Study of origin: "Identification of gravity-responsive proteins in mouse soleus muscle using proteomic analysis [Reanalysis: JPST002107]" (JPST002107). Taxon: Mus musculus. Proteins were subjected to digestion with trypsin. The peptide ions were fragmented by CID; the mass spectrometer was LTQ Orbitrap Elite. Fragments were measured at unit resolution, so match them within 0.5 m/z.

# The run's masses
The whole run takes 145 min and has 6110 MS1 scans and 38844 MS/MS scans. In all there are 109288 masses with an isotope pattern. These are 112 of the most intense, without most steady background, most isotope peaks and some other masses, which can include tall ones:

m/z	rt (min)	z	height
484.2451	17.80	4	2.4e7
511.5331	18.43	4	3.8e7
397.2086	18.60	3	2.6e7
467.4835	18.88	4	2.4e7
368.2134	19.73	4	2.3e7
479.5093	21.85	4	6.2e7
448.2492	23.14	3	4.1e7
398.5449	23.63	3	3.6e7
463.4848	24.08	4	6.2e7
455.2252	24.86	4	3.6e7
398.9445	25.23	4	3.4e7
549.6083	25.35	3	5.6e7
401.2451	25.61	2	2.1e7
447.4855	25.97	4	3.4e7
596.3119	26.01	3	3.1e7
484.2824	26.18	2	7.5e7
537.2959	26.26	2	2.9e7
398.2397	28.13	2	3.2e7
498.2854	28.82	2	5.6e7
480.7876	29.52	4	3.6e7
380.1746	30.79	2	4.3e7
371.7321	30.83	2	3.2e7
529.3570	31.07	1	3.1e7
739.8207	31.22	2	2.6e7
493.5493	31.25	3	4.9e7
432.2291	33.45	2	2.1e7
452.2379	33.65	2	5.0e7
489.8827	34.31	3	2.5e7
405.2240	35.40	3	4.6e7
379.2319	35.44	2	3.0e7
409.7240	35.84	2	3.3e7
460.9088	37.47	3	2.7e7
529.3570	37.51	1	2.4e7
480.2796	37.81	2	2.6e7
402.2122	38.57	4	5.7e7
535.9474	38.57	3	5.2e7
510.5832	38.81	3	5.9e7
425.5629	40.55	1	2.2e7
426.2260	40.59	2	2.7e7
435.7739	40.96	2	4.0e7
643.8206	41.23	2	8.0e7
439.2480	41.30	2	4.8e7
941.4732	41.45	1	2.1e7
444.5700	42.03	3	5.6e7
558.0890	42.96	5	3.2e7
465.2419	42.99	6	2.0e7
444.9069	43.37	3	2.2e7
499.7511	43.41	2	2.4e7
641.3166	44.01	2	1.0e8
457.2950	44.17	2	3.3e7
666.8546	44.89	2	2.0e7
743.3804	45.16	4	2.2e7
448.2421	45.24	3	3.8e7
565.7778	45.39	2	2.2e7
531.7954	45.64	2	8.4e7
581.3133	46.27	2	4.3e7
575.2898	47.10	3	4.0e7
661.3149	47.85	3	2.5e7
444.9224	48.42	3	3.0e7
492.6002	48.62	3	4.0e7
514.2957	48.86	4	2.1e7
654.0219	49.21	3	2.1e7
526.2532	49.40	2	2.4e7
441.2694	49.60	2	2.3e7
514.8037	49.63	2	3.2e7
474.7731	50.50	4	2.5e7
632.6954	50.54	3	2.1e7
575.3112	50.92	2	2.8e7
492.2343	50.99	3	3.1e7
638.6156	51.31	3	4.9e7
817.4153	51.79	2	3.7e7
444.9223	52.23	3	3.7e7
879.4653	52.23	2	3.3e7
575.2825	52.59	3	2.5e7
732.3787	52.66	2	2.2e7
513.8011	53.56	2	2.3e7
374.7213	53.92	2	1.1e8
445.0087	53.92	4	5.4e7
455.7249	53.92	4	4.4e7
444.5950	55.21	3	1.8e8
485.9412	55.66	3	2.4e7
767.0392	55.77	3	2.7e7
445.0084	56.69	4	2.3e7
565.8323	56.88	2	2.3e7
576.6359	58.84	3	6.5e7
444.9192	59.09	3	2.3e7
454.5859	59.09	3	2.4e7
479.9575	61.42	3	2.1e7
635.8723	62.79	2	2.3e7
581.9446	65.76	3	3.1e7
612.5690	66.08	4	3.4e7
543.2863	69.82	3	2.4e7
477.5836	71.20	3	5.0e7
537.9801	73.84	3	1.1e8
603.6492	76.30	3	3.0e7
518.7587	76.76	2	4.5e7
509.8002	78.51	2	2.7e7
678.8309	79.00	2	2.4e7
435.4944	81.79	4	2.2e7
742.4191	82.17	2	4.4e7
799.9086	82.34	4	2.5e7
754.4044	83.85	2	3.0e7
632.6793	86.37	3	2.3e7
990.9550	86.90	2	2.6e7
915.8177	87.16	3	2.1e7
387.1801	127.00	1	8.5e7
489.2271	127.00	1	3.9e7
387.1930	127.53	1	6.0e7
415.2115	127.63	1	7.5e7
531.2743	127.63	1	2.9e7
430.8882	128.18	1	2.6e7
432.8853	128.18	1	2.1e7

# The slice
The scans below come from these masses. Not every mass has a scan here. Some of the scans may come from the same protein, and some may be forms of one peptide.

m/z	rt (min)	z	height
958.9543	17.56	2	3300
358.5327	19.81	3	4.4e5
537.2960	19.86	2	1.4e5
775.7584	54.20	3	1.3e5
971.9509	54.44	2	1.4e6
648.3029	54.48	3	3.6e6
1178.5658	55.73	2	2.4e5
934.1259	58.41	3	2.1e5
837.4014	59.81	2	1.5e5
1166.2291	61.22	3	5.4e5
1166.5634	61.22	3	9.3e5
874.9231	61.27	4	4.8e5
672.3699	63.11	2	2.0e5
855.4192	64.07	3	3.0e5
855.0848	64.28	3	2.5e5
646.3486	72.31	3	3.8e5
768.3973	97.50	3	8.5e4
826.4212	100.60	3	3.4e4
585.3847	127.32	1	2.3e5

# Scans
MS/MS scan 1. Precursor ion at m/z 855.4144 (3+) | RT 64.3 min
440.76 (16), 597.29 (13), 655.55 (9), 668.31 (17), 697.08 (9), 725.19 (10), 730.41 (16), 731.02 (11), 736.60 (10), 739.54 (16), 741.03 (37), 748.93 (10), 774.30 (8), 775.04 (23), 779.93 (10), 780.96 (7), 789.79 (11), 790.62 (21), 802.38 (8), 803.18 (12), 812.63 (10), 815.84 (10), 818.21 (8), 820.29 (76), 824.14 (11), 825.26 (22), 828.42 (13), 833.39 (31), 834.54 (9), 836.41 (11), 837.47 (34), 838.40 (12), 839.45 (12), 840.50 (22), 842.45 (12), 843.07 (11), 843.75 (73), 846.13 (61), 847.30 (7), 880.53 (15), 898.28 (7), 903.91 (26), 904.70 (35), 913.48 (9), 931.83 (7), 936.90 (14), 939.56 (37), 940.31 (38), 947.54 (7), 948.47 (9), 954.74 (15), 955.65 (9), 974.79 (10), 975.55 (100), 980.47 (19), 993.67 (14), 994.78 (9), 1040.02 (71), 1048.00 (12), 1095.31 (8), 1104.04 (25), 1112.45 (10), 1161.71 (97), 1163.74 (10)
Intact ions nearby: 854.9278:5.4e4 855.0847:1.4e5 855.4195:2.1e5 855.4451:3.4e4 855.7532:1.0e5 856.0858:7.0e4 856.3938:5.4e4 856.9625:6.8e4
Sequence: EIDQEAAVEVSQ[+0.9840]LRDPQHDLDR
How sure: 80%
Lower-ranked matches: EIDQEAAVEVSQLR[+0.9840]DPQHDLDR 10%; another sequence or form 10%
The peaks do not settle the modification site.
Protein: Cytochrome b-c1 complex subunit Rieske, mitochondrial (Uqcrfs1, Q9CR68)
Annotation (best match): 880.53 (y_7), 741.03 (y_12++), 790.62 (y_13++), 904.70 (y_15++), 940.31 (y_16++), 975.55 (y_17++), 1040.02 (y_18++), 1104.04 (y_19++), 736.60 (y_19+++), 1161.71 (y_20++), 812.63 (y_21+++), 843.07 (b_15++), 597.29 (b_5-H2O), 668.31 (b_6-H2O)

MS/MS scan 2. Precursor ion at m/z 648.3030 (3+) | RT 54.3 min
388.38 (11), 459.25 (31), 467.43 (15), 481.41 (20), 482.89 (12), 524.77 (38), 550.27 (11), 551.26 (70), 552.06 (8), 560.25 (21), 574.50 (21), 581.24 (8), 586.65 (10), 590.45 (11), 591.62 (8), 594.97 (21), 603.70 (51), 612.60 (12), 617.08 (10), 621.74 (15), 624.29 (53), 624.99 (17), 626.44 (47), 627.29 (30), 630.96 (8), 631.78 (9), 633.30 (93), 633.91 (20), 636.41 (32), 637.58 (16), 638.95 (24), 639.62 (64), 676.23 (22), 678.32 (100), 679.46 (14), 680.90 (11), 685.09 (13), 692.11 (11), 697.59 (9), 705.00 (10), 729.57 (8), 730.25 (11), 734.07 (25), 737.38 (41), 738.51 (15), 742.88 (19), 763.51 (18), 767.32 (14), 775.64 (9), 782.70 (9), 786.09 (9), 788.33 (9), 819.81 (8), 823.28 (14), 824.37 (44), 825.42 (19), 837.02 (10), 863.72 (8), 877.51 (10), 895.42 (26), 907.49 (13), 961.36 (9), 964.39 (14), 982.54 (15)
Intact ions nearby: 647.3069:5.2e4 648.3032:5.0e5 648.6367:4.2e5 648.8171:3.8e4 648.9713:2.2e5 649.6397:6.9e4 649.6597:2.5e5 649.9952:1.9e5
Sequence: HDPSLQPWSASYDPGSAK
How sure: 99%
Lower-ranked matches: n/a
Protein: Carbonic anhydrase 3 (Ca3, P16015)
Annotation: 459.25 (y_5), 737.38 (y_7), 824.37 (y_8), 895.42 (y_9), 982.54 (y_10), 633.30 (y_12++), 697.59 (y_13++), 550.27 (b_5), 678.32 (b_6), 388.38 (b_7++), 481.41 (b_8++), 524.77 (b_9++), 560.25 (b_10++), 603.70 (b_11++), 742.88 (b_13++), 819.81 (b_15++), 551.26 (b_10-H2O++), 679.46 (b_6 iso1), 738.51 (y_7 iso1), 825.42 (y_8 iso1)

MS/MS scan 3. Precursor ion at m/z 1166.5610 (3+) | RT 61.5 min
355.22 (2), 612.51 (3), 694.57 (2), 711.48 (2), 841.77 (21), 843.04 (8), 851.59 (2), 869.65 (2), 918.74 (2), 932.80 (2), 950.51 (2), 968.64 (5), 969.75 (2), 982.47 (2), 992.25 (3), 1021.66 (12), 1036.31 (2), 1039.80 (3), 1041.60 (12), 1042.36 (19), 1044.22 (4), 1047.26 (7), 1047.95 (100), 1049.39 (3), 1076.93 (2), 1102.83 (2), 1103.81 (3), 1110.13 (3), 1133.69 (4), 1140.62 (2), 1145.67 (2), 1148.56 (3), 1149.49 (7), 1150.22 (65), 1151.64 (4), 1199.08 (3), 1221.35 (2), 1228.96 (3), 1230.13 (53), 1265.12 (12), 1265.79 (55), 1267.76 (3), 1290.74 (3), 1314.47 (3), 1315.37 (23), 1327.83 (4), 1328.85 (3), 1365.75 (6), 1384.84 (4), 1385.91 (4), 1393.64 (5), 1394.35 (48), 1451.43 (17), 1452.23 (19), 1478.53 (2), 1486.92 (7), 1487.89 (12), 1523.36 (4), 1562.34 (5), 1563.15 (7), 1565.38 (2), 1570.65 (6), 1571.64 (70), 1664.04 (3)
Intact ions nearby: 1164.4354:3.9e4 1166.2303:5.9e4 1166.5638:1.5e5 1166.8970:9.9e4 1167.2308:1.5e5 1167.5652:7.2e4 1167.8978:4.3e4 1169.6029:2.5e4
Sequence: VAGEPAADGTVAC[+57.0215]PC[+57.0215]C[+57.0215]QAPTRPQ[+0.9840]ALSTNLQLSR
How sure: 50%
Lower-ranked matches: VAGEPAADGTVAC[+57.0215]PC[+57.0215]C[+57.0215]Q[+0.9840]APTRPQALSTNLQLSR 30%; VAGEPAADGTVAC[+57.0215]PC[+57.0215]C[+57.0215]QAPTRPQALSTN[+0.9840]LQLSR 5%
The peaks do not settle the modification site.
Protein: Tripartite motif-containing protein 72 (Trim72, Q1XH17)
Annotation (best match): 841.77 (y_15++), 1021.66 (y_18++), 1150.22 (y_20++), 1230.13 (y_21++), 1265.79 (y_22++), 1315.37 (y_23++), 1365.75 (y_24++), 1394.35 (y_25++), 1451.43 (y_26++), 1571.64 (y_29++), 1047.95 (y_29+++), 711.48 (b_8), 968.64 (b_11), 1290.74 (b_25++), 1384.84 (b_27++), 950.51 (b_11-H2O), 969.75 (b_11 iso1)

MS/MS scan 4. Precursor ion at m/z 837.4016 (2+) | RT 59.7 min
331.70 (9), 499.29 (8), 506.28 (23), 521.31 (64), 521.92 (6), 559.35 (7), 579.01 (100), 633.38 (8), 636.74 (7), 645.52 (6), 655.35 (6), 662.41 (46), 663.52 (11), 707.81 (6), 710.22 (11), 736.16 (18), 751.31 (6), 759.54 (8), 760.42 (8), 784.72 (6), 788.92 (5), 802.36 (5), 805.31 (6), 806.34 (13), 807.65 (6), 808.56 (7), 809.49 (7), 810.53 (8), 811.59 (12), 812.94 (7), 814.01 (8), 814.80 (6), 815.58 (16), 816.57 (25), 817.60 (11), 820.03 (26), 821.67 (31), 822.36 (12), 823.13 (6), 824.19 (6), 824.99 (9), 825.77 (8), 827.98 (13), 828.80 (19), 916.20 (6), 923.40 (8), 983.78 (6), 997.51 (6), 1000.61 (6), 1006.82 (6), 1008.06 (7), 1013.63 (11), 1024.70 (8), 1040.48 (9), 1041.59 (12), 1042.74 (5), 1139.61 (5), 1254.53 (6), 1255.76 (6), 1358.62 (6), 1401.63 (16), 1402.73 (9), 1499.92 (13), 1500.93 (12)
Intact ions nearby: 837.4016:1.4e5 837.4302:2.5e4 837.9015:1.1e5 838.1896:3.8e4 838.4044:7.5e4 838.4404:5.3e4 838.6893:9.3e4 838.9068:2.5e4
Sequence: [+57.0215]-VVFDDTYDRSMLR
How sure: 75%
Lower-ranked matches: another sequence or form 25%
Protein: Carbonic anhydrase 3 (Ca3, P16015), if the peptide is right
Annotation: 506.28 (y_4), 662.41 (y_5), 1041.59 (y_8), 521.31 (y_8++), 579.01 (y_9++), 710.22 (y_11++), 633.38 (b_5), 1499.92 (b_12), 645.52 (y_5-NH3), 923.40 (y_7-NH3), 1139.61 (y_9-NH3), 1254.53 (y_10-NH3), 1401.63 (y_11-NH3), 1358.62 (a_11), 759.54 (y_12++ or y_6-H2O), 663.52 (y_5 iso1), 1042.74 (y_8 iso1), 1402.73 (y_11-NH3 iso1), 1500.93 (b_12 iso1)

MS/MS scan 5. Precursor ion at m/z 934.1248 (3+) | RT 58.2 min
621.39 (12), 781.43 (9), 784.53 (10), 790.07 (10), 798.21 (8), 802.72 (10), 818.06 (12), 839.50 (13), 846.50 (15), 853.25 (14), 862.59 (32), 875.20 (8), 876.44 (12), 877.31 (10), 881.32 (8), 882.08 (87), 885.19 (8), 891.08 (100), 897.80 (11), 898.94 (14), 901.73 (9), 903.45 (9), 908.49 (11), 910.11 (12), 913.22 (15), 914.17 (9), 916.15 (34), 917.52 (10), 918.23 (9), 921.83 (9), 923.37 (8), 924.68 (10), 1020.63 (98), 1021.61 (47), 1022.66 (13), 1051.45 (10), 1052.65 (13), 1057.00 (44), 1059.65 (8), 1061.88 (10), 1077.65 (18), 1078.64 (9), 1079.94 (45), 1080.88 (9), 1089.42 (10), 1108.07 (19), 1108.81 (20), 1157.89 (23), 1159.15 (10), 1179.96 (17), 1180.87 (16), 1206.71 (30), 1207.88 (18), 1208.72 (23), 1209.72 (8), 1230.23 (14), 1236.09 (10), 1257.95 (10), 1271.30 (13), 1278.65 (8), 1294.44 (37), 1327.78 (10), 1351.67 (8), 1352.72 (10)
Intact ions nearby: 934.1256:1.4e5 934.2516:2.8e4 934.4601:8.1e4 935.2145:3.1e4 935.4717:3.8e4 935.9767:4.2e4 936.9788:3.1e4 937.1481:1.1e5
Sequence: GVEVTVGHEQEEGGK[+58.0055]WPYAGTAEAIK
How sure: 35%
Lower-ranked matches: another sequence or form 65%
Protein: Glutamine amidotransferase-like class 1 domain-containing protein 3, mitochondrial (Gatd3, Q9D172), if the peptide is right
Annotation: 923.37 (y_9), 1020.63 (y_10), 1206.71 (y_11), 1079.94 (y_19++), 1108.81 (y_20++), 1208.72 (y_22++), 908.49 (b_9), 1294.44 (b_12), 1351.67 (b_13), 798.21 (b_15++), 891.08 (b_16++), 1271.30 (b_24++), 1327.78 (b_25++), 882.08 (b_16-H2O++ or y_24+++), 1021.61 (y_10 iso1), 1207.88 (y_11 iso1)

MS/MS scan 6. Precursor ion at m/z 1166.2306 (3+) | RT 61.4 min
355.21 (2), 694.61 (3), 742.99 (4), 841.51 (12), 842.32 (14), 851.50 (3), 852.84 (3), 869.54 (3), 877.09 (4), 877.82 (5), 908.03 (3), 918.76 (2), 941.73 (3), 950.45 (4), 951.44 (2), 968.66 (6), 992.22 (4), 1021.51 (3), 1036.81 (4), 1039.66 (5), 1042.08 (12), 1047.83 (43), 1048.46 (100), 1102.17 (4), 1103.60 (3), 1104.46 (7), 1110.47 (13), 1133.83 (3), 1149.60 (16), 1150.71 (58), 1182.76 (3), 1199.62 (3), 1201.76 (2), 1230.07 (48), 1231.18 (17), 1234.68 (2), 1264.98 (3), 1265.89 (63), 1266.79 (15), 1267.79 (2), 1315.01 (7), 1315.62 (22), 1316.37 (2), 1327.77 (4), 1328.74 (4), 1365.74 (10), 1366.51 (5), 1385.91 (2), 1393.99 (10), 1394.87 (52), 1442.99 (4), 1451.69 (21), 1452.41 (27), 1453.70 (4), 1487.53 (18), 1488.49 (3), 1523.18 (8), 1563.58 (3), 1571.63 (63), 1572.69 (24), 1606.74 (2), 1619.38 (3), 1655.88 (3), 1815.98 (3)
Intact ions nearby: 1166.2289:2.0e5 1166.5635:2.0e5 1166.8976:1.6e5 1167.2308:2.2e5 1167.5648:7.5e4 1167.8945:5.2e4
Sequence: VAGEPAADGTVAC[+57.0215]PC[+57.0215]C[+57.0215]QAPTRPQALSTNLQLSR
How sure: 90%
Lower-ranked matches: n/a
Protein: Tripartite motif-containing protein 72 (Trim72, Q1XH17)
Annotation: 1327.77 (y_12), 1149.60 (y_20++), 1230.07 (y_21++), 1264.98 (y_22++), 1393.99 (y_25++), 1451.69 (y_26++), 1047.83 (y_29+++), 869.54 (b_10), 968.66 (b_11), 1039.66 (b_12), 1199.62 (b_13), 851.50 (b_10-H2O), 950.45 (b_11-H2O), 841.51 (y_15++ or a_10), 951.44 (b_11-H2O iso1), 1328.74 (y_12 iso1)

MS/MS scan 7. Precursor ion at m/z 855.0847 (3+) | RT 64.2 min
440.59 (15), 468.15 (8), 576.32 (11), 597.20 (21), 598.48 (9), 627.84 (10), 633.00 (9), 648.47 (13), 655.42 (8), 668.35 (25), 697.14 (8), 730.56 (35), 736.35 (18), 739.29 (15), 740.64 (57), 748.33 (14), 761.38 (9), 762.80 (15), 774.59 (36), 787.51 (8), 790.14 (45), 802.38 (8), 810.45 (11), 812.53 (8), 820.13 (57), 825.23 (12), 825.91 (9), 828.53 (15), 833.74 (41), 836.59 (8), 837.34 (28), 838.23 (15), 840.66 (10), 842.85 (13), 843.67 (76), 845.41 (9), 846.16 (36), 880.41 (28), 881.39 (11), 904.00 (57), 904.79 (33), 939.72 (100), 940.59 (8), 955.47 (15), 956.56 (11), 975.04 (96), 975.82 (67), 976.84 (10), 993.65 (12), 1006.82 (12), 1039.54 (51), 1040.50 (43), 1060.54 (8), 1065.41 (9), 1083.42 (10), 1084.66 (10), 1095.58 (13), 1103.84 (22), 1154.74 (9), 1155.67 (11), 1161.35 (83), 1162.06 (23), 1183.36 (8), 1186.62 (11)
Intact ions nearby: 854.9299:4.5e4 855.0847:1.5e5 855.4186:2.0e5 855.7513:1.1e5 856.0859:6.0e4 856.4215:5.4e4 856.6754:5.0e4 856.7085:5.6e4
Sequence: EIDQEAAVEVSQLRDPQHDLDR
How sure: 99%
Lower-ranked matches: n/a
Protein: Cytochrome b-c1 complex subunit Rieske, mitochondrial (Uqcrfs1, Q9CR68)
Annotation: 655.42 (y_5), 880.41 (y_7), 576.32 (y_9++), 633.00 (y_10++), 697.14 (y_11++), 740.64 (y_12++), 790.14 (y_13++), 904.00 (y_15++), 939.72 (y_16++), 975.04 (y_17++), 1039.54 (y_18++), 1103.84 (y_19++), 736.35 (y_19+++), 1161.35 (y_20++), 774.59 (y_20+++), 1084.66 (b_10), 842.85 (b_15++), 468.15 (b_4-H2O), 668.35 (b_6-H2O), 739.29 (b_7-H2O), 597.20 (b_5-H2O or y_15-H2O+++), 881.39 (y_7 iso1)

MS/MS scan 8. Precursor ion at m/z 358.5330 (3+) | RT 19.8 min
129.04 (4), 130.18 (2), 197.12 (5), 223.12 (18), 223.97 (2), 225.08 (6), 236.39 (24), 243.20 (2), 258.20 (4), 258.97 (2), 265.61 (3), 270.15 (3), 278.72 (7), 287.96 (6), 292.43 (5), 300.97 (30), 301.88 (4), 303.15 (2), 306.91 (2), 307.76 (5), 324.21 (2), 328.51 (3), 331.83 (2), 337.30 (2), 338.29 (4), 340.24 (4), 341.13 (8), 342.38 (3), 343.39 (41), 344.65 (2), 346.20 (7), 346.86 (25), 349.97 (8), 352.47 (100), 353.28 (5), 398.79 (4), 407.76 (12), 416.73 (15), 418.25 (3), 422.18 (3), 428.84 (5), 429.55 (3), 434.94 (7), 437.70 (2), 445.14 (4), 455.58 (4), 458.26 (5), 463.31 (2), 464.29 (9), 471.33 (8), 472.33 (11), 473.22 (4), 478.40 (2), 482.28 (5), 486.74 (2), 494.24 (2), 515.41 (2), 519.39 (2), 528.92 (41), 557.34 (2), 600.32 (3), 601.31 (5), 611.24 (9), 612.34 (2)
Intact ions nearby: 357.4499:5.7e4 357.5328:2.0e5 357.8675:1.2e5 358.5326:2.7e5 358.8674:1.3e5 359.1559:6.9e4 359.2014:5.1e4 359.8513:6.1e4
Sequence: EESQQLIVK
How sure: 90%
Lower-ranked matches: n/a
Protein: EF-hand calcium-binding domain-containing protein 6 (Efcab6, Q6P1E8)
Annotation: 472.33 (y_4), 600.32 (y_5), 300.97 (y_5++), 346.20 (b_3), 352.47 (prec-H2O+++), 473.22 (y_4 iso1)

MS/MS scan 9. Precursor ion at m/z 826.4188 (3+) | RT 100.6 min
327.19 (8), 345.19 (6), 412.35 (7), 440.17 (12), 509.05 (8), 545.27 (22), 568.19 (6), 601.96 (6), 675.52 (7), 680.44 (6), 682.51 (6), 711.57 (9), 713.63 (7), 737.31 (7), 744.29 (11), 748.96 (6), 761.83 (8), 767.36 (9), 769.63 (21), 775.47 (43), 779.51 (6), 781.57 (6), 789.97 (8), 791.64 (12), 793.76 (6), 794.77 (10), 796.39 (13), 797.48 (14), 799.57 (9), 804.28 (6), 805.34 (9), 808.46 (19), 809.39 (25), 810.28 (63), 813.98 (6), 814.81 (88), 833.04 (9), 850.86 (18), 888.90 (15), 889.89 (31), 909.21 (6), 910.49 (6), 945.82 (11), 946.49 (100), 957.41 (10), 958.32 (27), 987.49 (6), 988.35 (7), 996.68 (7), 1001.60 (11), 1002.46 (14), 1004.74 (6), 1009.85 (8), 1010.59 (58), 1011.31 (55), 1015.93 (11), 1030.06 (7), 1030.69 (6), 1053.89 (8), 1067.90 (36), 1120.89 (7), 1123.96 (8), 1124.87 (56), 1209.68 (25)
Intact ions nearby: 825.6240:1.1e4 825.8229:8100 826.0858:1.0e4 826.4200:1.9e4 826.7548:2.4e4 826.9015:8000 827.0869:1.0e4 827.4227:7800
Sequence: QTNLENLDQ[+0.9840]AFSVAERDLGVTR
How sure: 75%
Lower-ranked matches: another sequence or form 25%
Protein: Plectin (Plec, Q9QXS1), if the peptide is right
Annotation: 545.27 (y_5), 601.96 (y_11++), 675.52 (y_12++), 775.47 (y_14++), 833.04 (y_15++), 889.89 (y_16++), 946.49 (y_17++), 1011.31 (y_18++), 1067.90 (y_19++), 1124.87 (y_20++), 327.19 (b_3-NH3), 440.17 (b_4-NH3), 568.19 (b_5-H2O), 796.39 (b_7-NH3), 910.49 (b_8-H2O)

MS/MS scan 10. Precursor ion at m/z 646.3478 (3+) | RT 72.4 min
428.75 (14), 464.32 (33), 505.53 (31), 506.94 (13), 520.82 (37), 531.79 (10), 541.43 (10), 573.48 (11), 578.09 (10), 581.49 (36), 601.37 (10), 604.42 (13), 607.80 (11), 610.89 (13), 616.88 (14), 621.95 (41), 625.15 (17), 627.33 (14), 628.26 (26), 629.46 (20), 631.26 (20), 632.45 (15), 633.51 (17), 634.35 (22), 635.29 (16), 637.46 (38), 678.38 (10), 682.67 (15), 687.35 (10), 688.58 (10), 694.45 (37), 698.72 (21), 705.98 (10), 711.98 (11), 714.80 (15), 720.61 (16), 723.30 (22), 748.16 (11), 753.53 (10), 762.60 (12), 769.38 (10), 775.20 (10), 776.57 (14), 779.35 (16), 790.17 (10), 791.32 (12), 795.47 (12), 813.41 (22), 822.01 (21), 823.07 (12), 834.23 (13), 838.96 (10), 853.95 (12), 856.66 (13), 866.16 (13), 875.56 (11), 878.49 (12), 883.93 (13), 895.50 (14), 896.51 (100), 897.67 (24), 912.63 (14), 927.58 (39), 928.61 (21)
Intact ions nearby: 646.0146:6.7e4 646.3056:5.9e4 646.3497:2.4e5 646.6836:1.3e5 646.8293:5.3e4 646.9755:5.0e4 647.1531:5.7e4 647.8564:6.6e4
Sequence: no confident match

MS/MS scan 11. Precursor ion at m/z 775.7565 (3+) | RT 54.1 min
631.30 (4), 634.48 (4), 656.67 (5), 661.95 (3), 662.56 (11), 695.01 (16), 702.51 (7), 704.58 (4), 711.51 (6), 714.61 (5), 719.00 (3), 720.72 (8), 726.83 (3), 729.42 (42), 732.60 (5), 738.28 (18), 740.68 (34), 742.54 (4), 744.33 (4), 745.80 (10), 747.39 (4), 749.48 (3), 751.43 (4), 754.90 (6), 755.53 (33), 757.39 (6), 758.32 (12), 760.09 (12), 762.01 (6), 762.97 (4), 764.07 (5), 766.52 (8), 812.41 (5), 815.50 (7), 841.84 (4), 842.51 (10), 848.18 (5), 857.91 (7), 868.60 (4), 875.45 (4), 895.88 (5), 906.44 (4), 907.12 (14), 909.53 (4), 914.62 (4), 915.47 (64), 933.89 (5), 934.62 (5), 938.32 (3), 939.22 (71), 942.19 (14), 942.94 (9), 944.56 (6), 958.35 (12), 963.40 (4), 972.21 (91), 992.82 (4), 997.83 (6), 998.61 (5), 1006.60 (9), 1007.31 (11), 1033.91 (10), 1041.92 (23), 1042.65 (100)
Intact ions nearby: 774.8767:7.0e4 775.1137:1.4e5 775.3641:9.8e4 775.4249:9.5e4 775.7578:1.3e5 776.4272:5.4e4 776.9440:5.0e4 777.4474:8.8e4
Sequence: LKAEAELLQ[+0.9840]QQKELAQEQAR
How sure: 30%
Lower-ranked matches: LKAEAELLQQQKELAQEQAR via the M+1 peak 25%; LKAEAELLQQQ[+0.9840]KELAQEQAR 15%; LKAEAELLQQ[+0.9840]QKELAQEQAR 15%
Protein: Plectin (Plec, Q9QXS1)
Annotation (best match): 631.30 (y_5), 815.50 (y_7), 944.56 (y_8), 729.42 (y_12++), 842.51 (y_14++), 907.12 (y_15++), 942.94 (y_16++), 1007.31 (y_17++), 1042.65 (y_18++), 755.53 (b_7), 868.60 (b_8), 738.28 (y_19+++ or b_7-NH3)

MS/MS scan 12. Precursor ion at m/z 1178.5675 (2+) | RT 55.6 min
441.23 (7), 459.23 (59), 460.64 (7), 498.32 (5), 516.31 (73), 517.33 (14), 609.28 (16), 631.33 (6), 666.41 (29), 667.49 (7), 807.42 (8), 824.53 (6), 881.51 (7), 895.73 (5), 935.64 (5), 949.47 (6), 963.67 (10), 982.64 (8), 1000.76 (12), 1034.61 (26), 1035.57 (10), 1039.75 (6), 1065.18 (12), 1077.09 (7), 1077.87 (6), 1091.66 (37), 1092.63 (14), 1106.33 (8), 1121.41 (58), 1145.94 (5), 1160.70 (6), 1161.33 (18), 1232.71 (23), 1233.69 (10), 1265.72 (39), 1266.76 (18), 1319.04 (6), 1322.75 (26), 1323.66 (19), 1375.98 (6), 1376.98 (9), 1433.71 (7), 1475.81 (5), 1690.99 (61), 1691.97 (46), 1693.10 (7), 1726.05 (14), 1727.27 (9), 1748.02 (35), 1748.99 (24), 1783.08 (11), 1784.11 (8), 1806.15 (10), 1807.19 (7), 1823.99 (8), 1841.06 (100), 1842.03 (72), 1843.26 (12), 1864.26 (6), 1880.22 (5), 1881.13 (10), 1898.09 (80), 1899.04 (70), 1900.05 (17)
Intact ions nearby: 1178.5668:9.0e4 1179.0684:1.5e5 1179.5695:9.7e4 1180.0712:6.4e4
Sequence: [+57.0215]-DIKHDPSLQPWSASYDPGSAK
How sure: 30%
Lower-ranked matches: DIKH[+57.0215]DPSLQPWSASYDPGSAK 15%; D[+57.0215]IKHDPSLQPWSASYDPGSAK 10%; DIK[+57.0215]HDPSLQPWSASYDPGSAK 10%; another sequence or form 35%
The peaks do not settle the modification site.
Protein: Carbonic anhydrase 3 (Ca3, P16015), if the peptide is right
Annotation (best match): 459.23 (y_5), 824.53 (y_8), 895.73 (y_9), 982.64 (y_10), 1265.72 (y_12), 1690.99 (y_16), 1806.15 (y_17), 666.41 (b_5), 963.67 (b_8), 1091.66 (b_9), 1783.08 (b_15), 1898.09 (b_16), 441.23 (y_5-H2O), 807.42 (y_8-NH3), 1881.13 (b_16-NH3), 935.64 (a_8), 1160.70 (a_10), 1433.71 (a_12), 667.49 (b_5 iso1), 1092.63 (b_9 iso1), 1266.76 (y_12 iso1), 1691.97 (y_16 iso1), 1784.11 (b_15 iso1), 1807.19 (y_17 iso1), 1899.04 (b_16 iso1)

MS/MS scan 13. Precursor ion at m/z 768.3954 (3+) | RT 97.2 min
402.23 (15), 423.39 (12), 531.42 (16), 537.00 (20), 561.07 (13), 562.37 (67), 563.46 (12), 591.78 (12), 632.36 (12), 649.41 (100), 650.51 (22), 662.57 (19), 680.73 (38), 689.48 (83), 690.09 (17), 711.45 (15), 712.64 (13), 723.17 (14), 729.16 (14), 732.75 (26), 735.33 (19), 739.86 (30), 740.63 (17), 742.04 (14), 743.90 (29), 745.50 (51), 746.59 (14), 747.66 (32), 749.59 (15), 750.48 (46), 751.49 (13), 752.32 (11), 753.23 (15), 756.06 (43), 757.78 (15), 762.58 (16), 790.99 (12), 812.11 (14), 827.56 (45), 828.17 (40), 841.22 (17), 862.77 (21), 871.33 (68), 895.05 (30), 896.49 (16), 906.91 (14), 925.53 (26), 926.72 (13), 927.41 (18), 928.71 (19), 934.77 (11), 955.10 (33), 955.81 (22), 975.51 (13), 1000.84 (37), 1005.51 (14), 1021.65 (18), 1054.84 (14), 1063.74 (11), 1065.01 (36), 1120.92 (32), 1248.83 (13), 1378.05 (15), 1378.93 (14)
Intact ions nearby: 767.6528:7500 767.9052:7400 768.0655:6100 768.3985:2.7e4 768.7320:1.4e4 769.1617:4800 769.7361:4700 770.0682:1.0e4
Sequence: VPLILGSPEDVQEYLSC[+57.0215]VQR via the M+1 peak
How sure: 90%
Lower-ranked matches: n/a
Protein: Fructose-1,6-bisphosphatase isozyme 2 (Fbp2, P70695)
Annotation: 402.23 (y_3), 562.37 (y_4), 649.41 (y_5), 925.53 (y_7), 812.11 (y_13++), 423.39 (b_4), 1021.65 (b_10), 561.07 (b_11++), 1248.83 (b_12), 689.48 (b_13++), 827.56 (b_15++), 871.33 (b_16++), 1000.84 (b_18++), 1065.01 (b_19++), 662.57 (b_7-H2O), 749.59 (a_8), 632.36 (y_5-NH3 or y_10-H2O++), 563.46 (y_4 iso1), 650.51 (y_5 iso1), 926.72 (y_7 iso1)

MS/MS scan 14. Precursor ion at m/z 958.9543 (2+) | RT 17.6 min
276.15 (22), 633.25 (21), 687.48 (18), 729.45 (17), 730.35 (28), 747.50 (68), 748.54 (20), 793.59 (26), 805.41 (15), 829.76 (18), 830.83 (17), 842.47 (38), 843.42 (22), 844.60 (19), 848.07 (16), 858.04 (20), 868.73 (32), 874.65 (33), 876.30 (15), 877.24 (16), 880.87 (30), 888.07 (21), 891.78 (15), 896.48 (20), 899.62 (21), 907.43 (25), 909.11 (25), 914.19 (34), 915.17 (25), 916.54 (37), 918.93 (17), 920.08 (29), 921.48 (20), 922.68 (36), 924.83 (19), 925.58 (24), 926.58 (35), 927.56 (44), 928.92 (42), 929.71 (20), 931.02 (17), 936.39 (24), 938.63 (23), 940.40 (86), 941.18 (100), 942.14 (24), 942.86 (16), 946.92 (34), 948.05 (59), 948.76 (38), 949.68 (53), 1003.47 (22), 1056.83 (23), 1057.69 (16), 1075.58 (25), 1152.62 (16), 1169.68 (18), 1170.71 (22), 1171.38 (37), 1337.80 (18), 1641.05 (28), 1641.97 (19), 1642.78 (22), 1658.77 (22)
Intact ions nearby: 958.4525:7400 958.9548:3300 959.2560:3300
Sequence: RVEC[+57.0215]SDQKAPPAGEDTR via the M+1 peak
How sure: 70%
Lower-ranked matches: another sequence or form 30%
Protein: Tripartite motif-containing protein 72 (Trim72, Q1XH17), if the peptide is right
Annotation: 276.15 (y_2), 842.47 (y_8), 1169.68 (y_11), 747.50 (b_6), 1003.47 (b_8), 1641.05 (b_15), 896.48 (y_9-NH3), 1152.62 (y_11-NH3), 1642.78 (y_15-H2O), 729.45 (b_6-H2O), 730.35 (b_6-NH3), 949.68 (prec-H2O++), 748.54 (b_6 iso1), 843.42 (y_8 iso1), 1641.97 (b_15 iso1)

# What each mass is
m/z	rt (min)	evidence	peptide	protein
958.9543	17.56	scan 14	RVEC[+57.0215]SDQKAPPAGEDTR via the M+1 peak (uncertain)	Trim72, if the peptide is right
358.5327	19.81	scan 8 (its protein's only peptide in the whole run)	EESQQLIVK	Efcab6 (rests on one peptide)
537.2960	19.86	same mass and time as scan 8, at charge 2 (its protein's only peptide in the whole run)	EESQQLIVK	Efcab6 (rests on one peptide)
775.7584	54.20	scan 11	LKAEAELLQ[+0.9840]QQKELAQEQAR (modification uncertain)	Plec
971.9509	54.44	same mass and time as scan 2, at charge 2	HDPSLQPWSASYDPGSAK	Ca3
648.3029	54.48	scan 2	HDPSLQPWSASYDPGSAK	Ca3
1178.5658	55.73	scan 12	[+57.0215]-DIKHDPSLQPWSASYDPGSAK (only a guess)	Ca3, if the peptide is right
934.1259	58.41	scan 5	GVEVTVGHEQEEGGK[+58.0055]WPYAGTAEAIK (only a guess)	Gatd3, if the peptide is right
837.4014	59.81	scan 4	[+57.0215]-VVFDDTYDRSMLR (uncertain)	Ca3, if the peptide is right
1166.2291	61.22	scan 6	VAGEPAADGTVAC[+57.0215]PC[+57.0215]C[+57.0215]QAPTRPQALSTNLQLSR	Trim72
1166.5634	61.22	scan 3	VAGEPAADGTVAC[+57.0215]PC[+57.0215]C[+57.0215]QAPTRPQ[+0.9840]ALSTNLQLSR (site uncertain)	Trim72
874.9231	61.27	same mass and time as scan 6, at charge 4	VAGEPAADGTVAC[+57.0215]PC[+57.0215]C[+57.0215]QAPTRPQALSTNLQLSR	Trim72
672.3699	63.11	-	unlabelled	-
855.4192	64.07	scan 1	EIDQEAAVEVSQ[+0.9840]LRDPQHDLDR (site uncertain)	Uqcrfs1
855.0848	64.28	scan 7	EIDQEAAVEVSQLRDPQHDLDR	Uqcrfs1
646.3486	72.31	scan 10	unlabelled	-
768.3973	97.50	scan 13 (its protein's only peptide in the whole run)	VPLILGSPEDVQEYLSC[+57.0215]VQR via the M+1 peak	Fbp2 (rests on one peptide)
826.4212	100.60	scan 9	QTNLENLDQ[+0.9840]AFSVAERDLGVTR (uncertain)	Plec, if the peptide is right
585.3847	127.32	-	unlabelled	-